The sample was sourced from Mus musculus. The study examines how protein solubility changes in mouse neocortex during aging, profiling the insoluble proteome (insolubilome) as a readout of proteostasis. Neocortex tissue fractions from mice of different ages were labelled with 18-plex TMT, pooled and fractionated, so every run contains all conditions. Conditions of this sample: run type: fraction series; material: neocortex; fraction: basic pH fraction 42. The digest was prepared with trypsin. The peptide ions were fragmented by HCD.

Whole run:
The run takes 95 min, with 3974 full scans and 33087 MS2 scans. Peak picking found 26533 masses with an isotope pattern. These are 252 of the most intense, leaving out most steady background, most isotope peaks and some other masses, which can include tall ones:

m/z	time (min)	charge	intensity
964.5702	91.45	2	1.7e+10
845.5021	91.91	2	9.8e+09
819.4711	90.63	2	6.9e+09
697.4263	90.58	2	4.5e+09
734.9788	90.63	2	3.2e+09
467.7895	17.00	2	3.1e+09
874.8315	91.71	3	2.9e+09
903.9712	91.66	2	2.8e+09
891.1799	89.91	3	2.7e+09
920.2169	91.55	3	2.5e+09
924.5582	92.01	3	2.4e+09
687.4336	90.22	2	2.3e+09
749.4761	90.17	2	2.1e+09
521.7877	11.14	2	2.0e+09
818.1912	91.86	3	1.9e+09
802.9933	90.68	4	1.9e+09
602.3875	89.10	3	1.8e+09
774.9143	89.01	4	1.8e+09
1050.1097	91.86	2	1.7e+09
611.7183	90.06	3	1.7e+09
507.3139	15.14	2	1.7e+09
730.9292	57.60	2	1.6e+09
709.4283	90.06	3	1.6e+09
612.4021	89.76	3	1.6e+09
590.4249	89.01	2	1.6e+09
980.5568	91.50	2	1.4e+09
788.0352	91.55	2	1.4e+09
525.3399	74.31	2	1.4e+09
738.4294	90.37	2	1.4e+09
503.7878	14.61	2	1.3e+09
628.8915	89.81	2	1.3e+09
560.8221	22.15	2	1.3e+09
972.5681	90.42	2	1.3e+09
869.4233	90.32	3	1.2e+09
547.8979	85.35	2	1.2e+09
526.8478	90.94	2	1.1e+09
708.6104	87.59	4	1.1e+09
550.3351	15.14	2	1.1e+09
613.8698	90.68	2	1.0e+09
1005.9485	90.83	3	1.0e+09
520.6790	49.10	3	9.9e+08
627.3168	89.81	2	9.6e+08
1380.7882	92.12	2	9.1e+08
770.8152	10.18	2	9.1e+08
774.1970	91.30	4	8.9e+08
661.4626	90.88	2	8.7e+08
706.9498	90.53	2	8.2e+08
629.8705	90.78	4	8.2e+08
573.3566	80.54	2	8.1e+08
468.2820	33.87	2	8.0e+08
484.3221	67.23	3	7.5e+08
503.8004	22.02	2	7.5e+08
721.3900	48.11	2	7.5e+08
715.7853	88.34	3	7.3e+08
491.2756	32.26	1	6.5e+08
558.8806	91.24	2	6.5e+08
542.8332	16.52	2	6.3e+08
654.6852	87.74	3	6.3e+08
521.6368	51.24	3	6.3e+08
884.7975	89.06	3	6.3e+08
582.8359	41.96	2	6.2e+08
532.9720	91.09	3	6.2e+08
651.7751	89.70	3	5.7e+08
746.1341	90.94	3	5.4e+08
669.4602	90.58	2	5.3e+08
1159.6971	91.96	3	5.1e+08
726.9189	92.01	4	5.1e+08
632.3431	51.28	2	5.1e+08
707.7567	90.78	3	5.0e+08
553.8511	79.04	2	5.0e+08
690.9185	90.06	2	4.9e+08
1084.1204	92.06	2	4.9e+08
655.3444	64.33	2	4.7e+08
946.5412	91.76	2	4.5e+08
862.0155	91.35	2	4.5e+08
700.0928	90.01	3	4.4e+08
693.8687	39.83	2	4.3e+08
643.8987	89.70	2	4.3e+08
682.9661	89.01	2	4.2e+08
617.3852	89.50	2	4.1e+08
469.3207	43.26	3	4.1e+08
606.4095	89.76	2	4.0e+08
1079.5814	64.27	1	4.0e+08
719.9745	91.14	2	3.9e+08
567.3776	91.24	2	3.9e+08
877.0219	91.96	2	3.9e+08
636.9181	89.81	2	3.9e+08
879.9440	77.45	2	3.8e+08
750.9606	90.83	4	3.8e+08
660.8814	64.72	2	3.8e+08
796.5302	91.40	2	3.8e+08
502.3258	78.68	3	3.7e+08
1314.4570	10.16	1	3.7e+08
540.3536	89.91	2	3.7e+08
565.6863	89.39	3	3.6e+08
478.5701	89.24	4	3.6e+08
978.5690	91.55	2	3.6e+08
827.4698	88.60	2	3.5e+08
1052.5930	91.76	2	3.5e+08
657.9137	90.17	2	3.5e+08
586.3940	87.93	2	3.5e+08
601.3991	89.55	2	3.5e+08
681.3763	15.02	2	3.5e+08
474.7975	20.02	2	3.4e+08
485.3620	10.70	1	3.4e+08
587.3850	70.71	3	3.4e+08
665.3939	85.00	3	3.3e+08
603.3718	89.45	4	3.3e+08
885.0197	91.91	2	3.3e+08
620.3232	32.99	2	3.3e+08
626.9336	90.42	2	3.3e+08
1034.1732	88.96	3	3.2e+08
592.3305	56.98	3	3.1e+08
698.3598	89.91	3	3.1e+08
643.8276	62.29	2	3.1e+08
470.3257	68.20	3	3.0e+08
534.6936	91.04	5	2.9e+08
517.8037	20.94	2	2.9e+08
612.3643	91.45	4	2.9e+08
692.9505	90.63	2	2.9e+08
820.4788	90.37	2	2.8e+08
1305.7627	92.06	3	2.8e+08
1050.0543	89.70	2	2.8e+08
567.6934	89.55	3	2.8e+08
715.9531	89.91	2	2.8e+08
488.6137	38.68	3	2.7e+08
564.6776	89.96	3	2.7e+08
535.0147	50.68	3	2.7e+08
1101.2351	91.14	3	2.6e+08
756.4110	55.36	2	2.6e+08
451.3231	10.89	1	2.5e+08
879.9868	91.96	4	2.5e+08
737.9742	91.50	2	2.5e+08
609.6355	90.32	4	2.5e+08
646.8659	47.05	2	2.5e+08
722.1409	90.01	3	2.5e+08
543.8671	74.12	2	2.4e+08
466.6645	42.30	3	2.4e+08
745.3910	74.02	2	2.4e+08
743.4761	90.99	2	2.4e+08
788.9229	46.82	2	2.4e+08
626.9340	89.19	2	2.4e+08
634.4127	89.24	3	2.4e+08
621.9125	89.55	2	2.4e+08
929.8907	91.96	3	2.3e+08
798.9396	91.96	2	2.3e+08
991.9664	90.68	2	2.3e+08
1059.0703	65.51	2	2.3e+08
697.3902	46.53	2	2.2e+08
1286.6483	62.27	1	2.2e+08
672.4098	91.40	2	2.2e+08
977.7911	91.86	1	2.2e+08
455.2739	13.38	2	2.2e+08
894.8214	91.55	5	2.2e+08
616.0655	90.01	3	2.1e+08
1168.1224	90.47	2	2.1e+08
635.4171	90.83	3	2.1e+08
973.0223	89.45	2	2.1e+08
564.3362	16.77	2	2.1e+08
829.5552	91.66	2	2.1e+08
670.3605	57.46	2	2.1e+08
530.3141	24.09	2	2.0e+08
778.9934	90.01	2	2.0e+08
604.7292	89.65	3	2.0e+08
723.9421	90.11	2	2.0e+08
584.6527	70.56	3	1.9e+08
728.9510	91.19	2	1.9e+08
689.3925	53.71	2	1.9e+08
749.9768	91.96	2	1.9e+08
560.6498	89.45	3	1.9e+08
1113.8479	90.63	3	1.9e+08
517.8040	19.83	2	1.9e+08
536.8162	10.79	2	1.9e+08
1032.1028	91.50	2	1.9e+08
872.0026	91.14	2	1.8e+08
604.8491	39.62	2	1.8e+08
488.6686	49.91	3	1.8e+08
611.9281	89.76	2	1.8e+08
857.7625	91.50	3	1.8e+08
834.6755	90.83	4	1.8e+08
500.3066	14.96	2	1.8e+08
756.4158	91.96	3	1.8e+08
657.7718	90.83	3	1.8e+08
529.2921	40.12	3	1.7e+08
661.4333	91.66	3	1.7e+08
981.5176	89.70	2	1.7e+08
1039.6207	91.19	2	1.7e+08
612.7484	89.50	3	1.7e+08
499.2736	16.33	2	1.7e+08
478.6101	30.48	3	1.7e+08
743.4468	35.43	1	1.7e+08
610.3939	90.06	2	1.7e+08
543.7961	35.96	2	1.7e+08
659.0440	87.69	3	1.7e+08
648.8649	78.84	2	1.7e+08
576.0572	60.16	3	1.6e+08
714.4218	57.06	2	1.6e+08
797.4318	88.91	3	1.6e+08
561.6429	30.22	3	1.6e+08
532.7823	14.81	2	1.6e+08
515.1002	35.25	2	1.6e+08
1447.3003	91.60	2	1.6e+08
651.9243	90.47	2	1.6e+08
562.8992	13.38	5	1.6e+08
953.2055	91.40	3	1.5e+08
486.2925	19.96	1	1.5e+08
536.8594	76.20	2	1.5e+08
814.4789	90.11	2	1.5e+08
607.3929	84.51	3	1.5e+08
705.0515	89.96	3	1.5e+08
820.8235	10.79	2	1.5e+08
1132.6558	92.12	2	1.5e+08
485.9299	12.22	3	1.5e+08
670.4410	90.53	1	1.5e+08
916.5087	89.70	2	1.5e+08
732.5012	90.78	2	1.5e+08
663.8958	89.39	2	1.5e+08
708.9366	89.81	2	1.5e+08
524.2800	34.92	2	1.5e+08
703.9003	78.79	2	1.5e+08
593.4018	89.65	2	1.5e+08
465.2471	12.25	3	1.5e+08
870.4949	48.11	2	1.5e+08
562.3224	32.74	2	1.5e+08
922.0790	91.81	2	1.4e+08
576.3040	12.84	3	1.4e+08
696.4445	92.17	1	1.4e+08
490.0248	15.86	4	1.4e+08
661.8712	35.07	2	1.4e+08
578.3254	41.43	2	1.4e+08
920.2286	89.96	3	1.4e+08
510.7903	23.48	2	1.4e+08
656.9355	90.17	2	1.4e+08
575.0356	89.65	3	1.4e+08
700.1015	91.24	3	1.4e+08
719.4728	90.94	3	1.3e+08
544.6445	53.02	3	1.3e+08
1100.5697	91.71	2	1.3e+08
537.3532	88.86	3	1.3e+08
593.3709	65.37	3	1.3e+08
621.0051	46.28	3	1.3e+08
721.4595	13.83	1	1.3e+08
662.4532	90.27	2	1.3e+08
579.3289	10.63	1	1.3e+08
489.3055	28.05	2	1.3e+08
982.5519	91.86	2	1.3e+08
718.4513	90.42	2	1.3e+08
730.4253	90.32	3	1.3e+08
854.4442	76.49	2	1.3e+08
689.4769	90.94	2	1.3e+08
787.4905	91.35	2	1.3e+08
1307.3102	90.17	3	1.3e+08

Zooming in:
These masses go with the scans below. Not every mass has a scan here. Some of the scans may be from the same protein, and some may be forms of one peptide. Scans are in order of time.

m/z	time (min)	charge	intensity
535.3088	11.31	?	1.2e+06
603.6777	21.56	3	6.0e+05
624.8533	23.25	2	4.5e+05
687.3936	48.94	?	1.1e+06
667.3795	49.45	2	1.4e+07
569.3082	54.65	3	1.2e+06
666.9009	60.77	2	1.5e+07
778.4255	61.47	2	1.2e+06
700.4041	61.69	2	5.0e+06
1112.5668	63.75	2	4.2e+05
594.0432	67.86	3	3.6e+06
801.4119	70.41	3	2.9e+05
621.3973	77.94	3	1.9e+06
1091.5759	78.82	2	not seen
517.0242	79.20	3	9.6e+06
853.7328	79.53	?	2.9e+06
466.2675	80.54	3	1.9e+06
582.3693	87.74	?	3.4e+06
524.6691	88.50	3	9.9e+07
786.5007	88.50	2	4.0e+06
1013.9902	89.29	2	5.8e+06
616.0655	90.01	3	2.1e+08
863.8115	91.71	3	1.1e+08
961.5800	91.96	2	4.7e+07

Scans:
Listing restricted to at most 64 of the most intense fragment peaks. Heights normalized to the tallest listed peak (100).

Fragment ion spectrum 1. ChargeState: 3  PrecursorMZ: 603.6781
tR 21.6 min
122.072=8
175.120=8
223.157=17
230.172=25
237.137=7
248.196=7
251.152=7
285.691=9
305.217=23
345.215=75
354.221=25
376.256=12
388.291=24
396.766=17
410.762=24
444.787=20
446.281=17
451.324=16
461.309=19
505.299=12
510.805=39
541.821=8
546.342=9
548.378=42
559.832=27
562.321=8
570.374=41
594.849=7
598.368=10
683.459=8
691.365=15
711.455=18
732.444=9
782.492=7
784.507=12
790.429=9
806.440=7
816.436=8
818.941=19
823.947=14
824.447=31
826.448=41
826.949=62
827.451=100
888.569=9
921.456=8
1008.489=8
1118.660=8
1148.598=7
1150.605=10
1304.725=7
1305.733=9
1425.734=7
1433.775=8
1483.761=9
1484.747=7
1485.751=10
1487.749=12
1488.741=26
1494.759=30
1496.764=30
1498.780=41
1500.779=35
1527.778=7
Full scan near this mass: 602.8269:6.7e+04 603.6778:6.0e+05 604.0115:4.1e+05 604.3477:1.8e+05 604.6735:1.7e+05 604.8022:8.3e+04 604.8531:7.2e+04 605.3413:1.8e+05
Suggested sequence: (+304.21)-AEGETESPRPK(+304.21) (secure, 99%)
Assigned peaks: 451.324 [y1], 548.378 [y2], 888.569 [y5], 444.787 [y5^2], 1118.660 [y7], 559.832 [y7^2], 1304.725 [y9], 1433.775 [y10], 376.256 [b1], 505.299 [b2], 562.321 [b3], 691.365 [b4], 921.456 [b6], 1008.489 [b7], 784.507 [y4-NH3], 305.217 [tag ion], 1305.733 [y9+i]

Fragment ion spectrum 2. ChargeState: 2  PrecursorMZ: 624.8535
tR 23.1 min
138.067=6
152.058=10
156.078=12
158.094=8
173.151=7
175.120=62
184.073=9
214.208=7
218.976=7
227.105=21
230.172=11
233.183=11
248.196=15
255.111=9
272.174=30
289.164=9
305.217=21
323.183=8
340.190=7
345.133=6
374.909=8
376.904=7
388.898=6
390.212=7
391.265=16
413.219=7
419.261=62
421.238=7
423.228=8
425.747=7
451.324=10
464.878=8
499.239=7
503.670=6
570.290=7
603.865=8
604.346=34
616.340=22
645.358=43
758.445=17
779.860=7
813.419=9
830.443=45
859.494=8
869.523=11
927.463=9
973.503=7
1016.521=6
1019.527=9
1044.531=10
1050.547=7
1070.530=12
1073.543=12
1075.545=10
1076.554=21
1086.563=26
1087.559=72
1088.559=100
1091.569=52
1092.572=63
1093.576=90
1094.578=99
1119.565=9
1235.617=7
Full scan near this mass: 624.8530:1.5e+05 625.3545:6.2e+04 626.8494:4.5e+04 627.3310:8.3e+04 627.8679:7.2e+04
Suggested sequence: (+304.21)-NPEITTNR (secure, 99%)
Assigned peaks: 175.120 [y1], 289.164 [y2], 390.212 [y3], 604.346 [y5], 830.443 [y7], 419.261 [b1], 645.358 [b3], 758.445 [b4], 859.494 [b5], 158.094 [y1-NH3], 813.419 [y7-NH3], 391.265 [a1], 616.340 [parent-NH3^2], 340.190 [internal PEI], 305.217 [tag ion]

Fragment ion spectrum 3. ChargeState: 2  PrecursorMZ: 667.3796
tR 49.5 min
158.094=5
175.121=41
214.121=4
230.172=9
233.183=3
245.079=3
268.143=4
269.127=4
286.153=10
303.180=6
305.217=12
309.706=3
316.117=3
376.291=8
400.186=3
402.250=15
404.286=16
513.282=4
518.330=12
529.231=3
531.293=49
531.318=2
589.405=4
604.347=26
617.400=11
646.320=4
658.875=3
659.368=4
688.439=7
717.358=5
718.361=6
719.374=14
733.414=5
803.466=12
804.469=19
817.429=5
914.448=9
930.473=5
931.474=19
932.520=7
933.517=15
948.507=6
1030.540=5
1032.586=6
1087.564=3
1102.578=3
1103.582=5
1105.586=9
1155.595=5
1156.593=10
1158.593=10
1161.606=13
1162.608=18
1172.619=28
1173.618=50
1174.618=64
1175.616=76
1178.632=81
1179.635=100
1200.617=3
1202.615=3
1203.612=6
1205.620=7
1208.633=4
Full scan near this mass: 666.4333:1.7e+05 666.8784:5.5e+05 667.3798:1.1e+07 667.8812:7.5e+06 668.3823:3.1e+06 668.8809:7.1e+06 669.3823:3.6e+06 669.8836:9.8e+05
Suggested sequence: (+304.21)-VNVADEVQR (secure, 99%)
Assigned peaks: 175.121 [y1], 303.180 [y2], 402.250 [y3], 531.293 [y4], 646.320 [y5], 717.358 [y6], 930.473 [y8], 404.286 [b1], 518.330 [b2], 617.400 [b3], 688.439 [b4], 803.466 [b5], 158.094 [y1-NH3], 286.153 [y2-NH3], 513.282 [y4-H2O], 376.291 [a1], 589.405 [a3], 316.117 [internal ADE], 400.186 [internal NVAD], 305.217 [tag ion]

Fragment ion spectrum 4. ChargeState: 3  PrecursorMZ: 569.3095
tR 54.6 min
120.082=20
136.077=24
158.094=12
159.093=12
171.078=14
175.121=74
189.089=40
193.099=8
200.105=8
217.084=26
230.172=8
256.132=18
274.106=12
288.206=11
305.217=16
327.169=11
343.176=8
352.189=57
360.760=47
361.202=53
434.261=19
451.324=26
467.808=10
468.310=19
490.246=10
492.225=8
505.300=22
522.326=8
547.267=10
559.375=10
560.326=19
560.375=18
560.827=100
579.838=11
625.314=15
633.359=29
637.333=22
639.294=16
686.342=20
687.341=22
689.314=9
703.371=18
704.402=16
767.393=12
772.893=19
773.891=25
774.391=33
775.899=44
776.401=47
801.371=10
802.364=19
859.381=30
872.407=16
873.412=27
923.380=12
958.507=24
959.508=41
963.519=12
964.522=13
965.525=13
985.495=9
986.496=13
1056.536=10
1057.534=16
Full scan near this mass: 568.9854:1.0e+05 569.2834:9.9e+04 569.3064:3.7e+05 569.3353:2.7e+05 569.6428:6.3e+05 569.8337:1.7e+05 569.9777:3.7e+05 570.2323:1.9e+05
Suggested sequence: (+304.21)-EAQALADGREWR (secure, 99%)
Assigned peaks: 175.121 [y1], 361.202 [y2], 490.246 [y3], 703.371 [y5], 352.189 [y5^2], 434.261 [b1], 505.300 [b2], 633.359 [b3], 704.402 [b4], 158.094 [y1-NH3], 686.342 [y5-NH3], 801.371 [y6-NH3], 872.407 [y7-NH3], 985.495 [y8-NH3], 1056.536 [y9-NH3], 343.176 [internal GRE], 159.093 [imm W], 305.217 [tag ion]

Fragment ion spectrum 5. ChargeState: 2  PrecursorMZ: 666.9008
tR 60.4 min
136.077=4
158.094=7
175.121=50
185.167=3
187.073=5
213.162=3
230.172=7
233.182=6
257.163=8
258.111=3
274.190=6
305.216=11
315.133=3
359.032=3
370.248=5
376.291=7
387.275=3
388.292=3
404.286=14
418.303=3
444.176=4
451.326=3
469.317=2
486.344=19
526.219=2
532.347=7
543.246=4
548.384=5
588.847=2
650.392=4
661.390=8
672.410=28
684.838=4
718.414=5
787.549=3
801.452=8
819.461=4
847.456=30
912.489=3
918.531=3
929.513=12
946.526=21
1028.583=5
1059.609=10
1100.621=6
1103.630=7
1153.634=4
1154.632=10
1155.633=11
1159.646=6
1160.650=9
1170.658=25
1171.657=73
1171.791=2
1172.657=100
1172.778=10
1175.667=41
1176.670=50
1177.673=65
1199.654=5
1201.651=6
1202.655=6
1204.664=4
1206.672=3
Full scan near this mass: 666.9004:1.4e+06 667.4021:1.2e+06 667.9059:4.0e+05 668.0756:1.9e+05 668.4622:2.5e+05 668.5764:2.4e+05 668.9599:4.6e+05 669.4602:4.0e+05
Suggested sequence: (+304.21)-VQEGEVLVR (secure, 99%)
Assigned peaks: 175.121 [y1], 274.190 [y2], 387.275 [y3], 486.344 [y4], 672.410 [y6], 801.452 [y7], 929.513 [y8], 404.286 [b1], 532.347 [b2], 661.390 [b3], 718.414 [b4], 847.456 [b5], 946.526 [b6], 1059.609 [b7], 158.094 [y1-NH3], 257.163 [y2-NH3], 370.248 [y3-NH3], 469.317 [y4-NH3], 912.489 [y8-NH3], 376.291 [a1], 819.461 [a5], 918.531 [a6], 315.133 [internal QEG], 444.176 [internal QEGE], 305.216 [tag ion]

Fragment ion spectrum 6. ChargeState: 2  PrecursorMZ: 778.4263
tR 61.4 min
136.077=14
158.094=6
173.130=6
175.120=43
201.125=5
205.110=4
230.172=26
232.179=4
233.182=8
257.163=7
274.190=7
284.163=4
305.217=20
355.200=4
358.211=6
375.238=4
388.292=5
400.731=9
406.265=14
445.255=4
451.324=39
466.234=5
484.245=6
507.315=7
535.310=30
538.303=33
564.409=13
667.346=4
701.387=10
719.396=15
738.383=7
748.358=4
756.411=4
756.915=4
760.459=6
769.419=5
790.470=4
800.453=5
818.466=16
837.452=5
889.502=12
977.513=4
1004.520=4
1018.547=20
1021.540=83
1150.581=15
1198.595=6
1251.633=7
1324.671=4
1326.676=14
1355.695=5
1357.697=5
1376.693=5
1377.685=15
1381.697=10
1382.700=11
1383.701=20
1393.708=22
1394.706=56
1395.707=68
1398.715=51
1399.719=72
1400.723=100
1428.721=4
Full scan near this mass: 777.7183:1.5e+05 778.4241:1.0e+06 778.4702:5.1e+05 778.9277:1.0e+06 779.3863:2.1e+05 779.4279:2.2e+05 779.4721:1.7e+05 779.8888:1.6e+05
Suggested sequence: (+304.21)-TEPSVAEYTVR (secure, 99%)
Assigned peaks: 175.120 [y1], 274.190 [y2], 375.238 [y3], 538.303 [y4], 667.346 [y5], 738.383 [y6], 837.452 [y7], 1021.540 [y9], 1150.581 [y10], 406.265 [b1], 535.310 [b2], 719.396 [b4], 818.466 [b5], 889.502 [b6], 1018.547 [b7], 158.094 [y1-NH3], 257.163 [y2-NH3], 358.211 [y3-NH3], 1004.520 [y9-NH3], 701.387 [b4-H2O], 800.453 [b5-H2O], 507.315 [a2], 790.470 [a5], 769.419 [parent-H2O^2], 284.163 [internal PSV], 355.200 [internal PSVA], 484.245 [internal PSVAE], 136.077 [imm Y], 305.217 [tag ion]

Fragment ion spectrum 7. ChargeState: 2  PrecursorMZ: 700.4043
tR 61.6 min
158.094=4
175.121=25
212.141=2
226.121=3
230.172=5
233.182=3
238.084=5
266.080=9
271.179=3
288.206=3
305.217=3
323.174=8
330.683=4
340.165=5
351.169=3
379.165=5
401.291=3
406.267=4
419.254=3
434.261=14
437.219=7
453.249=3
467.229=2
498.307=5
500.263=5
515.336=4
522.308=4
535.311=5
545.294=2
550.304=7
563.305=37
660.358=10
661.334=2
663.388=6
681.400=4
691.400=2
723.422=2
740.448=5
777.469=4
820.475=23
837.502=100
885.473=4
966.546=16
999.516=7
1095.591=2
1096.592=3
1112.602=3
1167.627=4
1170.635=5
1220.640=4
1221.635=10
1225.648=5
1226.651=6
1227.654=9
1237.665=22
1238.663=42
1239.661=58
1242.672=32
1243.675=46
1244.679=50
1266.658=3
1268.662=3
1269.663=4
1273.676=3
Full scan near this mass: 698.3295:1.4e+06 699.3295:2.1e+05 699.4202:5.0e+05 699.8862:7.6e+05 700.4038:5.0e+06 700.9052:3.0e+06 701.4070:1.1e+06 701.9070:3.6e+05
Suggested sequence: (+304.21)-EEPPQNLLR (secure, 99%)
Assigned peaks: 175.121 [y1], 288.206 [y2], 401.291 [y3], 515.336 [y4], 740.448 [y6], 837.502 [y7], 419.254 [y7^2], 966.546 [y8], 434.261 [b1], 563.305 [b2], 660.358 [b3], 885.473 [b5], 999.516 [b6], 1112.602 [b7], 158.094 [y1-NH3], 271.179 [y2-NH3], 498.307 [y4-NH3], 723.422 [y6-NH3], 820.475 [y7-NH3], 545.294 [b2-H2O], 406.267 [a1], 535.311 [a2], 691.400 [parent-H2O^2], 226.121 [internal PQ], 323.174 [internal PPQ], 340.165 [internal PQN], 437.219 [internal PPQN], 453.249 [internal PQNL], 550.304 [internal PPQNL], 663.388 [internal PPQNLL], 305.217 [tag ion]

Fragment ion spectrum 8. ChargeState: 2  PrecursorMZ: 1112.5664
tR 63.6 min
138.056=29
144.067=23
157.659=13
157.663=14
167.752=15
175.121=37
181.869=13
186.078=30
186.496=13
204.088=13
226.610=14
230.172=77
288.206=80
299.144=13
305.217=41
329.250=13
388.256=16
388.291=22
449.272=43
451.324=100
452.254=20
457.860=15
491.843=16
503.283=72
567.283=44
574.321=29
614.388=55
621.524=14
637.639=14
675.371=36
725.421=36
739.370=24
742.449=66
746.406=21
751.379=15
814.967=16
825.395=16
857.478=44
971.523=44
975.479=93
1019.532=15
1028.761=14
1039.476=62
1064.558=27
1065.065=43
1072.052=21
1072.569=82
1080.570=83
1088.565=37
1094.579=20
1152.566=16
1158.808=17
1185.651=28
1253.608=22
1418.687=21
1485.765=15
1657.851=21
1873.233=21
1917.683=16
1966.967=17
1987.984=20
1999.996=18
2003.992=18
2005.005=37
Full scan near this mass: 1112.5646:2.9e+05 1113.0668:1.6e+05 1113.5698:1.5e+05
Suggested sequence: (+304.21)-M(+15.99)DATANDITNDQYK(+304.21) (secure, 99%)
Assigned peaks: 451.324 [y1], 614.388 [y2], 742.449 [y3], 857.478 [y4], 971.523 [y5], 1072.569 [y6], 1185.651 [y7], 1485.765 [y10], 1657.851 [y12], 452.254 [b1], 567.283 [b2], 739.370 [b4], 1039.476 [b7], 1152.566 [b8], 1253.608 [b9], 725.421 [y3-NH3], 503.283 [b2-CH4SO], 574.321 [b3-CH4SO], 675.371 [b4-CH4SO], 746.406 [b5-CH4SO], 975.479 [b7-CH4SO], 1088.565 [b8-CH4SO], 1418.687 [b11-CH4SO], 1080.570 [parent-CH4SO^2], 305.217 [tag ion]

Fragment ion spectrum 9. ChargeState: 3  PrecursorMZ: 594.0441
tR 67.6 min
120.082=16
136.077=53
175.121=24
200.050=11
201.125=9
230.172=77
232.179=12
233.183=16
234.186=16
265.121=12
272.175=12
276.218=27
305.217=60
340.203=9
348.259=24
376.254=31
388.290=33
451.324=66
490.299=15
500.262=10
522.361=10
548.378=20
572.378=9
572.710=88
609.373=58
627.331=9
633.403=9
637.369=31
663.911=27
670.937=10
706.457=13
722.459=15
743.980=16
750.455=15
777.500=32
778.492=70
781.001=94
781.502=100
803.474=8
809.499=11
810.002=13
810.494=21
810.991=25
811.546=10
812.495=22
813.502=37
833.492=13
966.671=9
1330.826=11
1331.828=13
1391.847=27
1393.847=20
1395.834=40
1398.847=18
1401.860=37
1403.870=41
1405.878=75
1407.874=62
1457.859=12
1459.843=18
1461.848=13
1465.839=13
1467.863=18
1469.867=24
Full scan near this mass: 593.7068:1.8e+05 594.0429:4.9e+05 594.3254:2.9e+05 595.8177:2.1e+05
Suggested sequence: (+304.21)-AGGFLM(+15.99)K(+304.21)K(+304.21) (probable, 90%)
Assigned peaks: 451.324 [y1], 572.378 [y4^2], 376.254 [b1], 490.299 [b3], 637.369 [b4], 750.455 [b5], 966.671 [y3-CH4SO], 1330.826 [y6-NH3], 833.492 [b6-CH4SO], 348.259 [a1], 609.373 [a4], 722.459 [a5], 572.710 [parent-CH4SO^3], 120.082 [imm F], 305.217 [tag ion], 1331.828 [y6-NH3+i]

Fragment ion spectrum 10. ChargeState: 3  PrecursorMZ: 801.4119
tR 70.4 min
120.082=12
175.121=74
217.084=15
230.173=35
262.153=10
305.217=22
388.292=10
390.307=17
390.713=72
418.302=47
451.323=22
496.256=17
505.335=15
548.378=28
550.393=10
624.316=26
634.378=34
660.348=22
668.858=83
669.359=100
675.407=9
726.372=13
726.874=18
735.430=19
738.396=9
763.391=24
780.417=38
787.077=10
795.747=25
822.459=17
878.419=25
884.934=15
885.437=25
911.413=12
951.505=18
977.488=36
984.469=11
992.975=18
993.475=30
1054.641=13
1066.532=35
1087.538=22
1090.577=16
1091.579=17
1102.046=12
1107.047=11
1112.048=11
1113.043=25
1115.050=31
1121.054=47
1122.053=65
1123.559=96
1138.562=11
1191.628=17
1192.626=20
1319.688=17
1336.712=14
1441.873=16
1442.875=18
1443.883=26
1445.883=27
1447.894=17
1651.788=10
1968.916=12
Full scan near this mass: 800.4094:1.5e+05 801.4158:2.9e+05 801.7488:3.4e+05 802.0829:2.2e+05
Suggested sequence: (+304.21)-ISETSEDQTLVDRQSFSR (probable, 90%)
Assigned peaks: 175.121 [y1], 262.153 [y2], 496.256 [y4], 624.316 [y5], 780.417 [y6], 390.713 [y6^2], 1336.712 [y11], 668.858 [y11^2], 726.372 [y12^2], 884.934 [y15^2], 992.975 [y17^2], 418.302 [b1], 505.335 [b2], 634.378 [b3], 735.430 [b4], 822.459 [b5], 951.505 [b6], 1066.532 [b7], 763.391 [y6-NH3], 878.419 [y7-NH3], 977.488 [y8-NH3], 1090.577 [y9-NH3], 1191.628 [y10-NH3], 1319.688 [y11-NH3], 660.348 [y11-NH3^2], 984.469 [y17-NH3^2], 390.307 [a1], 795.747 [parent-NH3^3], 217.084 [internal SE], 120.082 [imm F], 305.217 [tag ion], 669.359 [y11^2+i], 726.874 [y12^2+i], 885.437 [y15^2+i], 993.475 [y17^2+i], 1091.579 [y9-NH3+i], 1192.626 [y10-NH3+i]

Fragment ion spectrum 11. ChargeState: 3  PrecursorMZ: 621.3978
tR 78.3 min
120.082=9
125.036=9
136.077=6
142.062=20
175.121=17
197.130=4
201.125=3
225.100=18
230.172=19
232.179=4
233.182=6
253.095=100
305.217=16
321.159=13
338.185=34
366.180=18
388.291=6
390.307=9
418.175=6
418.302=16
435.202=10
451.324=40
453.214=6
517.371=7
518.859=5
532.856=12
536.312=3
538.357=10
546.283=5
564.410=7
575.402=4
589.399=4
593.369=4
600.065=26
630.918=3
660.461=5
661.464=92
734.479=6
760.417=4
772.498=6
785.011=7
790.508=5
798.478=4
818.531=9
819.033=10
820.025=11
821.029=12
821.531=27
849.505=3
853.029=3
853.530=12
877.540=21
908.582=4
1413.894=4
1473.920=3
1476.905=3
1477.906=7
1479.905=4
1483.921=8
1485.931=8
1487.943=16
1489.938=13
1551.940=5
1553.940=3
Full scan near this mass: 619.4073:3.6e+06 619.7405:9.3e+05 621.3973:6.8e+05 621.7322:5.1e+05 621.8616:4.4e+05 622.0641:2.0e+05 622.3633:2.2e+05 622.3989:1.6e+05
Suggested sequence: (+304.21)-IVK(+304.21)DLM(+15.99)SK(+304.21) (probable, 90%)
Assigned peaks: 451.324 [y1], 538.357 [y2], 798.478 [y4], 418.302 [b1], 517.371 [b2], 532.856 [b4^2], 589.399 [b5^2], 734.479 [y4-CH4SO], 849.505 [y5-CH4SO], 390.307 [a1], 600.065 [parent-CH4SO^3], 305.217 [tag ion]

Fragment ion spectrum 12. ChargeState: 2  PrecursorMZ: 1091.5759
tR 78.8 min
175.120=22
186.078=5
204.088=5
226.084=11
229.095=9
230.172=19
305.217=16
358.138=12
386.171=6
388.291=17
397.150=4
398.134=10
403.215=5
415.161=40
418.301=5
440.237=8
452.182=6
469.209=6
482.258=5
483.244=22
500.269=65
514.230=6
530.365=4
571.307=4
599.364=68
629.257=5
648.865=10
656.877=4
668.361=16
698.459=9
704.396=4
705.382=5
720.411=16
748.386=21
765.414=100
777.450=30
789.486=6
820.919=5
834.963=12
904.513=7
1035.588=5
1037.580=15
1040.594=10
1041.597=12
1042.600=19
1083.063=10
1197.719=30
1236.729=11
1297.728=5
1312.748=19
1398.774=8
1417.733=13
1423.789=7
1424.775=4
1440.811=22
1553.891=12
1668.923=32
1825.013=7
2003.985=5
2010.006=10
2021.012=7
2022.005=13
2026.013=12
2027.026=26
Suggested sequence: (+42.01)-SNNGVDIQDK(+304.21)PPAPPMR (secure, 99%)
Assigned peaks: 175.120 [y1], 403.215 [y3], 500.269 [y4], 571.307 [y5], 668.361 [y6], 765.414 [y7], 1197.719 [y8], 599.364 [y8^2], 1312.748 [y9], 656.877 [y9^2], 1440.811 [y10], 1553.891 [y11], 777.450 [y11^2], 1668.923 [y12], 834.963 [y12^2], 1825.013 [y14], 358.138 [b3], 415.161 [b4], 514.230 [b5], 629.257 [b6], 1417.733 [b10], 482.258 [y4-H2O], 483.244 [y4-NH3], 748.386 [y7-NH3], 1423.789 [y10-NH3], 226.084 [b2-H2O], 397.150 [b4-H2O], 398.134 [b4-NH3], 1083.063 [parent-NH3^2], 229.095 [internal NN], 386.171 [internal NGVD], 530.365 [internal K(+304.21)P], 698.459 [internal K(+304.21)PPA], 789.486 [internal IQDK(+304.21)], 305.217 [tag ion]

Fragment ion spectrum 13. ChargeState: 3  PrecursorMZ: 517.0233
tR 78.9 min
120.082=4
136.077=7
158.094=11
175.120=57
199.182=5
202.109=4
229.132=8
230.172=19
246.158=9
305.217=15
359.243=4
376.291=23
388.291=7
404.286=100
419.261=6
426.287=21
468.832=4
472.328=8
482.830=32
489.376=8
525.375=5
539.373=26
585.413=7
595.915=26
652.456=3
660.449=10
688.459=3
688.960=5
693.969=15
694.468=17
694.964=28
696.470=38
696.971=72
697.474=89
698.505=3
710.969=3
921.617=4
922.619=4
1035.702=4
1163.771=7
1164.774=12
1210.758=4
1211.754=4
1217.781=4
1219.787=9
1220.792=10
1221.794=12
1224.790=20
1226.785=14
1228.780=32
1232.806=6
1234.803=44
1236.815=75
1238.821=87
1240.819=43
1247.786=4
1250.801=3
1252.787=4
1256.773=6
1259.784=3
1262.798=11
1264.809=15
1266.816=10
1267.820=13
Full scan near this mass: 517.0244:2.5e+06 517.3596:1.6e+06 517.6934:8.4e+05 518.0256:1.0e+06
Suggested sequence: (+304.21)-NK(+304.21)LILIAR (secure, 99%)
Assigned peaks: 175.120 [y1], 246.158 [y2], 359.243 [y3], 472.328 [y4], 585.413 [y5], 698.505 [y6], 419.261 [b1], 426.287 [b2^2], 482.830 [b3^2], 539.373 [b4^2], 595.915 [b5^2], 652.456 [b6^2], 158.094 [y1-NH3], 229.132 [y2-NH3], 305.217 [tag ion]

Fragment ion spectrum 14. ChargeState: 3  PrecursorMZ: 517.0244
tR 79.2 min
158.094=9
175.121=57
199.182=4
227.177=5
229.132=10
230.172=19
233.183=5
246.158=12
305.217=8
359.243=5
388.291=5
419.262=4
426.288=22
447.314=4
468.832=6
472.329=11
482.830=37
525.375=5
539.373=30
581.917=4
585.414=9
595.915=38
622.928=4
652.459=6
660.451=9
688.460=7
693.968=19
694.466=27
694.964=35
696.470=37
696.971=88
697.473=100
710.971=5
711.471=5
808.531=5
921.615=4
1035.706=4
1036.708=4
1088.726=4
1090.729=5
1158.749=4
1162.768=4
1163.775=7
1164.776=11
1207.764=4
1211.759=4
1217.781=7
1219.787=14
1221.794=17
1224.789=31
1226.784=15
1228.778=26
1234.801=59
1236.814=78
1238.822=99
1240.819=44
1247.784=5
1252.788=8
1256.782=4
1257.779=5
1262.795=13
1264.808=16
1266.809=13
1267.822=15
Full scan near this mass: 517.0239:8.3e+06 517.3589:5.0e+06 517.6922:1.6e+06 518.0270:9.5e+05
The same precursor as scan 13 and at about the same time. Shared peaks include scan 13's b4^2, b5^2, b6^2, y1, y2, y3, y4 and y5.
Suggested sequence: (+304.21)-NK(+304.21)LILIAR (secure, 99%)
Assigned peaks: 175.121 [y1], 246.158 [y2], 359.243 [y3], 472.329 [y4], 585.414 [y5], 419.262 [b1], 426.288 [b2^2], 482.830 [b3^2], 539.373 [b4^2], 595.915 [b5^2], 652.459 [b6^2], 158.094 [y1-NH3], 229.132 [y2-NH3], 305.217 [tag ion]

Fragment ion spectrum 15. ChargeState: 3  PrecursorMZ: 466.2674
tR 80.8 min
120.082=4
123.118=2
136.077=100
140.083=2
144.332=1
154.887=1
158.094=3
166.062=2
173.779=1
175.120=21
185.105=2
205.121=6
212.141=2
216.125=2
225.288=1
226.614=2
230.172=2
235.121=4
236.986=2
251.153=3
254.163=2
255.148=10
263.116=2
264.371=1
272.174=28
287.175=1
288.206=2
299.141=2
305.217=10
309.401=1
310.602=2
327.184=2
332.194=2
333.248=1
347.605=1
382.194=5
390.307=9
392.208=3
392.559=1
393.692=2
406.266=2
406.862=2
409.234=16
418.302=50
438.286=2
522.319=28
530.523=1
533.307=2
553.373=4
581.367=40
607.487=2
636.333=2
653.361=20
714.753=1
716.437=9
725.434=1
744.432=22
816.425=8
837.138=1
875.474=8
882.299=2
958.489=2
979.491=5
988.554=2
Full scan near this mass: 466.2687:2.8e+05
Suggested sequence: (+304.21)-LYYMLHPR (secure, 99%)
Assigned peaks: 175.120 [y1], 272.174 [y2], 409.234 [y3], 205.121 [y3^2], 522.319 [y4], 653.361 [y5], 327.184 [y5^2], 816.425 [y6], 979.491 [y7], 418.302 [b1], 581.367 [b2], 744.432 [b3], 875.474 [b4], 988.554 [b5], 158.094 [y1-NH3], 254.163 [y2-H2O], 255.148 [y2-NH3], 392.208 [y3-NH3], 636.333 [y5-NH3], 390.307 [a1], 553.373 [a2], 716.437 [a3], 235.121 [internal HP], 251.153 [internal LH], 382.194 [internal MLH], 136.077 [imm Y], 305.217 [tag ion]

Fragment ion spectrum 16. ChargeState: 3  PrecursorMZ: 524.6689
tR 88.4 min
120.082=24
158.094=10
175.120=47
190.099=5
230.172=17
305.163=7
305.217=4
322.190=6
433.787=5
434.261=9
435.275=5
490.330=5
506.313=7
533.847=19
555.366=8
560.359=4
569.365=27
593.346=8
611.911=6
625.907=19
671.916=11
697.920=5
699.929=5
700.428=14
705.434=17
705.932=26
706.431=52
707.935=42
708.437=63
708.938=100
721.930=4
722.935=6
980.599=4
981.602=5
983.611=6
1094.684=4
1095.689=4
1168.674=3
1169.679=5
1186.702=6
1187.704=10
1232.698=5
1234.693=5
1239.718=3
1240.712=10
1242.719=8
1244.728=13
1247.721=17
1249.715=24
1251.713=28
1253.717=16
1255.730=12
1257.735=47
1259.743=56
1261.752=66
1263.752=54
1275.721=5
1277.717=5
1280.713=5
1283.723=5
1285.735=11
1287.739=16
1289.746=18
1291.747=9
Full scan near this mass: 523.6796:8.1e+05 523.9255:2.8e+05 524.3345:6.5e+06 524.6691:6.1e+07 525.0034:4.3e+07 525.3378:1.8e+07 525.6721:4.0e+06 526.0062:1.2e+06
Suggested sequence: (+304.21)-EK(+304.21)LSAIFR (favoured, 70%); or (+304.21)-EK(+304.21)LSALFR (outside chance, 25%)
Assigned peaks, taking the likeliest candidate: 175.120 [y1], 322.190 [y2], 435.275 [y3], 506.313 [y4], 593.346 [y5], 706.431 [y6], 434.261 [b1], 433.787 [b2^2], 490.330 [b3^2], 533.847 [b4^2], 569.365 [b5^2], 625.907 [b6^2], 158.094 [y1-NH3], 305.163 [y2-NH3], 560.359 [b5-H2O^2], 120.082 [imm F], 305.217 [tag ion]

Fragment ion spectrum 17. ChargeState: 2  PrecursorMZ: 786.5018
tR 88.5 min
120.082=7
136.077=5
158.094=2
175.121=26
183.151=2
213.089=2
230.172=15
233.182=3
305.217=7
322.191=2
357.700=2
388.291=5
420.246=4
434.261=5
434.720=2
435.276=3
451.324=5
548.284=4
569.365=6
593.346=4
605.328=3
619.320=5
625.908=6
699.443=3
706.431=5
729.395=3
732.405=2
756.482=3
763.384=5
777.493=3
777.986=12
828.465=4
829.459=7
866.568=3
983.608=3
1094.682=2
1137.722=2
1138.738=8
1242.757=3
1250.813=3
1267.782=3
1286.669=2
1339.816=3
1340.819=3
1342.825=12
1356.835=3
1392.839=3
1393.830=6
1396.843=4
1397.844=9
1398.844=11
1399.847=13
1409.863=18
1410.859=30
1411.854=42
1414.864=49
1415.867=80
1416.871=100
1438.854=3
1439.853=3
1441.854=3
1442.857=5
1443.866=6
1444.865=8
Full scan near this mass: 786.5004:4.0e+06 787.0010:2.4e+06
Suggested sequence: (+304.21)-EK(+304.21)LSAIFR (favoured, 70%); or (+304.21)-EK(+304.21)LSALFR (outside chance, 25%)
Assigned peaks, taking the likeliest candidate: 175.121 [y1], 322.191 [y2], 435.276 [y3], 593.346 [y5], 706.431 [y6], 1138.738 [y7], 434.261 [b1], 866.568 [b2], 1137.722 [b5], 569.365 [b5^2], 1250.813 [b6], 625.908 [b6^2], 699.443 [b7^2], 158.094 [y1-NH3], 777.493 [parent-H2O^2], 777.986 [parent-NH3^2], 120.082 [imm F], 305.217 [tag ion]

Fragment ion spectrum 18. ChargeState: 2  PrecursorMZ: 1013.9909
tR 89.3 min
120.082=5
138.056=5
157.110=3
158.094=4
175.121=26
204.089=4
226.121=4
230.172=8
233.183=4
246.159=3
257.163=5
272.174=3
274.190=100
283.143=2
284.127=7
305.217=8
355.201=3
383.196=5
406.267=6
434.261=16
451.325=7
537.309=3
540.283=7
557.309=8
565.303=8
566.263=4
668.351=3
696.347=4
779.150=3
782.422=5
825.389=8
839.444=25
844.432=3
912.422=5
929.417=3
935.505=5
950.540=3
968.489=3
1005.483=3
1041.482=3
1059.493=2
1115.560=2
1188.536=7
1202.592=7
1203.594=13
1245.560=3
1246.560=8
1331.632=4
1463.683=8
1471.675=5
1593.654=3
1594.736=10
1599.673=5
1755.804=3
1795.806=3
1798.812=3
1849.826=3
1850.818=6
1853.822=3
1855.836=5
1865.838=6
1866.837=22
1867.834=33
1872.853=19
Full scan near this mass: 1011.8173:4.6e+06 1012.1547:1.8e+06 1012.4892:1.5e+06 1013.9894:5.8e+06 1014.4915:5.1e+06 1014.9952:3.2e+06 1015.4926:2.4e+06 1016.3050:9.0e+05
Suggested sequence: (+304.21)-EMMESFEGPQPADVR (secure, 99%)
Assigned peaks: 175.121 [y1], 274.190 [y2], 557.309 [y5], 782.422 [y7], 839.444 [y8], 968.489 [y9], 1115.560 [y10], 1202.592 [y11], 1331.632 [y12], 434.261 [b1], 565.303 [b2], 696.347 [b3], 825.389 [b4], 912.422 [b5], 1059.493 [b6], 1188.536 [b7], 1245.560 [b8], 157.110 [y1-H2O], 158.094 [y1-NH3], 257.163 [y2-NH3], 540.283 [y5-NH3], 1041.482 [b6-H2O], 406.267 [a1], 537.309 [a2], 668.351 [a3], 1005.483 [parent-NH3^2], 226.121 [internal PQ], 283.143 [internal GPQ], 284.127 [internal EGP], 383.196 [internal PADV], 120.082 [imm F], 305.217 [tag ion]

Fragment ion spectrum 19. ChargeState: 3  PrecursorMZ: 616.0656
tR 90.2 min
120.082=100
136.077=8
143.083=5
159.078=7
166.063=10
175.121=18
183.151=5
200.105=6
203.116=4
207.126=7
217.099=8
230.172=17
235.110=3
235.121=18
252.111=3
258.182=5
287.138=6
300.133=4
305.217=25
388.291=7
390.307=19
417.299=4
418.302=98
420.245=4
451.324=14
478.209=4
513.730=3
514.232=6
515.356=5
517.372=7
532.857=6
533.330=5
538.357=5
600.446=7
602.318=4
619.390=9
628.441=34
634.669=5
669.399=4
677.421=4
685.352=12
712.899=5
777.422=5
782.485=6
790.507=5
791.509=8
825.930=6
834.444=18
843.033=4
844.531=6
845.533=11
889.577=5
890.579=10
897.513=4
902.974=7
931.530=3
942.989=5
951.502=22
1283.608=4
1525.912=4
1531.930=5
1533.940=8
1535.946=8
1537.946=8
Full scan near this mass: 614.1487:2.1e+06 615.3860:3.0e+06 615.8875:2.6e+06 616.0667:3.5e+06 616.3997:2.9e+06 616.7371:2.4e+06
Against scan 11, this peptide measures about 16.00 Da lighter. The peaks in common include that scan's b1, b2, b4^2, y1 and y2. Shifted by that mass: scan 11's y4 to 782.485.
Suggested sequence: (+304.21)-IVK(+304.21)DLMSK(+304.21) (secure, 99%)
Assigned peaks: 451.324 [y1], 538.357 [y2], 669.399 [y3], 782.485 [y4], 897.513 [y5], 418.302 [b1], 517.372 [b2], 532.857 [b4^2], 390.307 [a1], 305.217 [tag ion]

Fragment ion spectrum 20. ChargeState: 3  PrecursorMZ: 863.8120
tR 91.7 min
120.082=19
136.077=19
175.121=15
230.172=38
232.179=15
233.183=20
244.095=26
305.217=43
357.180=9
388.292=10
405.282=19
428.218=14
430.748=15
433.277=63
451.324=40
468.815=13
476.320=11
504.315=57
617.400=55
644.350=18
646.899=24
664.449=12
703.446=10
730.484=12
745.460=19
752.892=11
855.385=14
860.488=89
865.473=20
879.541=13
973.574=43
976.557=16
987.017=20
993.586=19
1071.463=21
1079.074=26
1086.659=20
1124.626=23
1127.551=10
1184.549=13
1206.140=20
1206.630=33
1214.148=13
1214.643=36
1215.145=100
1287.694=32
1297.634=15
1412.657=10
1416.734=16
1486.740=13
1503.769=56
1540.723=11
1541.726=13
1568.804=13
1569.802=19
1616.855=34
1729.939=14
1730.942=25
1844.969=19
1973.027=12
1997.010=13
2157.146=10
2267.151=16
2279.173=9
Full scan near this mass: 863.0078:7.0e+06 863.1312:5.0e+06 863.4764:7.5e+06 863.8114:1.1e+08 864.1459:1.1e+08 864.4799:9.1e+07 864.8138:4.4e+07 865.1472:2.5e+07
Suggested sequence: (+304.21)-QALQDLLSEYMNNTGRK(+304.21) (secure, 99%)
Assigned peaks: 451.324 [y1], 664.449 [y3], 879.541 [y5], 993.586 [y6], 1124.626 [y7], 1287.694 [y8], 644.350 [y8^2], 1416.734 [y9], 1503.769 [y10], 1616.855 [y11], 1729.939 [y12], 865.473 [y12^2], 1844.969 [y13], 1973.027 [y14], 987.017 [y14^2], 2157.146 [y16], 1079.074 [y16^2], 433.277 [b1], 504.315 [b2], 617.400 [b3], 745.460 [b4], 860.488 [b5], 973.574 [b6], 1086.659 [b7], 976.557 [y6-NH3], 1486.740 [y10-NH3], 405.282 [a1], 476.320 [a2], 244.095 [internal QD], 357.180 [internal LQD], 428.218 [internal ALQD], 136.077 [imm Y], 305.217 [tag ion], 1730.942 [y12+i]

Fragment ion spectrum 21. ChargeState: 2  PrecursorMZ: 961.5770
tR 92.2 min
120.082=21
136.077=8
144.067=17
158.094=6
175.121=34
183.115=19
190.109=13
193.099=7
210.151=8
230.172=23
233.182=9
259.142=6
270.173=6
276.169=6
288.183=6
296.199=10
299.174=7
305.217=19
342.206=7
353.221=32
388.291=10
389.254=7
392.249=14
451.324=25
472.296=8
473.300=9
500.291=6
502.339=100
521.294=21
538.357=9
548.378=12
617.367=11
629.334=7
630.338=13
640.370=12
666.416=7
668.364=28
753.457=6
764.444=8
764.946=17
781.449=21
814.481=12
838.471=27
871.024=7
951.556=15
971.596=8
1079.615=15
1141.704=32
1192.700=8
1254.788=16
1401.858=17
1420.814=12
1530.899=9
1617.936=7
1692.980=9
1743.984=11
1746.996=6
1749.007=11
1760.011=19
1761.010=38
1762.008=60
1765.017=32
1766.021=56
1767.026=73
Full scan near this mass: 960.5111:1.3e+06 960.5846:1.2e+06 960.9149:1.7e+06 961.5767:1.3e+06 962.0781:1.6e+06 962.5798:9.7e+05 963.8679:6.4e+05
Suggested sequence: (+304.21)-SEFIGLQLLDILTR (secure, 99%)
Assigned peaks: 175.121 [y1], 276.169 [y2], 389.254 [y3], 502.339 [y4], 617.367 [y5], 971.596 [y8], 1141.704 [y10], 1254.788 [y11], 1401.858 [y12], 1530.899 [y13], 392.249 [b1], 521.294 [b2], 668.364 [b3], 781.449 [b4], 838.471 [b5], 951.556 [b6], 1079.615 [b7], 1192.700 [b8], 1420.814 [b10], 158.094 [y1-NH3], 259.142 [y2-NH3], 640.370 [a3], 753.457 [a4], 299.174 [internal GLQ], 342.206 [internal LLD], 120.082 [imm F], 305.217 [tag ion]

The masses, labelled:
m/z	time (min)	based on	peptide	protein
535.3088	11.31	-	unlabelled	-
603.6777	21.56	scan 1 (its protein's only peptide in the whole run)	(+304.21)-AEGETESPRPK(+304.21)	Insig2 (rests on one peptide)
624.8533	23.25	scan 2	(+304.21)-NPEITTNR	Wasl
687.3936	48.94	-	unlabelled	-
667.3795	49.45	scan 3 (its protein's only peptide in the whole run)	(+304.21)-VNVADEVQR	Add2 (rests on one peptide)
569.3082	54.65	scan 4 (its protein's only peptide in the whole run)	(+304.21)-EAQALADGREWR	Evi5l (rests on one peptide)
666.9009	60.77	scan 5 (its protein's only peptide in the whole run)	(+304.21)-VQEGEVLVR	Hycc2 (rests on one peptide)
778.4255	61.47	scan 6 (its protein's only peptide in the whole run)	(+304.21)-TEPSVAEYTVR	Dnajc3 (rests on one peptide)
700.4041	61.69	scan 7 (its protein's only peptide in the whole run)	(+304.21)-EEPPQNLLR	Pcmtd1 (rests on one peptide)
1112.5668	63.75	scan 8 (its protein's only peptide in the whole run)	(+304.21)-M(+15.99)DATANDITNDQYK(+304.21)	Pdia4 (rests on one peptide)
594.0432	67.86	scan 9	(+304.21)-AGGFLM(+15.99)K(+304.21)K(+304.21)	Pgk1
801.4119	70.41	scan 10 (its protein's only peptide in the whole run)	(+304.21)-ISETSEDQTLVDRQSFSR	Hrh1 (rests on one peptide)
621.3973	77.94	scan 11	(+304.21)-IVK(+304.21)DLM(+15.99)SK(+304.21)	Pgk1
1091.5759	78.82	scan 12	(+42.01)-SNNGVDIQDK(+304.21)PPAPPMR	Pak1
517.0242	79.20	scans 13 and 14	(+304.21)-NK(+304.21)LILIAR	Abat
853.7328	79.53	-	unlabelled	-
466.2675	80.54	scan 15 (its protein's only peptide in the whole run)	(+304.21)-LYYMLHPR	Zmat4 (rests on one peptide)
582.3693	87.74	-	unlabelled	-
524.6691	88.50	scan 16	(+304.21)-EK(+304.21)LSAIFR (I or L uncertain)	Pak1 (or a close relative)
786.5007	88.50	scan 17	(+304.21)-EK(+304.21)LSAIFR (I or L uncertain)	Pak1 (or a close relative)
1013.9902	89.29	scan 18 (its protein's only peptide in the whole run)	(+304.21)-EMMESFEGPQPADVR	Rbm5 (rests on one peptide)
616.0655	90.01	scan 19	(+304.21)-IVK(+304.21)DLMSK(+304.21)	Pgk1
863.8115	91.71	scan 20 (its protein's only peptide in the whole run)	(+304.21)-QALQDLLSEYMNNTGRK(+304.21)	Ctnna2 (rests on one peptide)
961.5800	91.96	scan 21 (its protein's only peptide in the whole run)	(+304.21)-SEFIGLQLLDILTR	Inf2 (rests on one peptide)

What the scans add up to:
- Scans 9, 11 and 19: 2 peptides of Phosphoglycerate kinase 1 (Pgk1, P09411). These scans cover residues 185-192 and 265-272 of its 417 residues.
- Scans 12, 16 and 17: 2 peptides of Serine/threonine-protein kinase PAK 1 (Pak1, O88643). These scans cover residues 2-18 and 488-495 of its 545 residues. 1 of the peptides could also come from a close relative.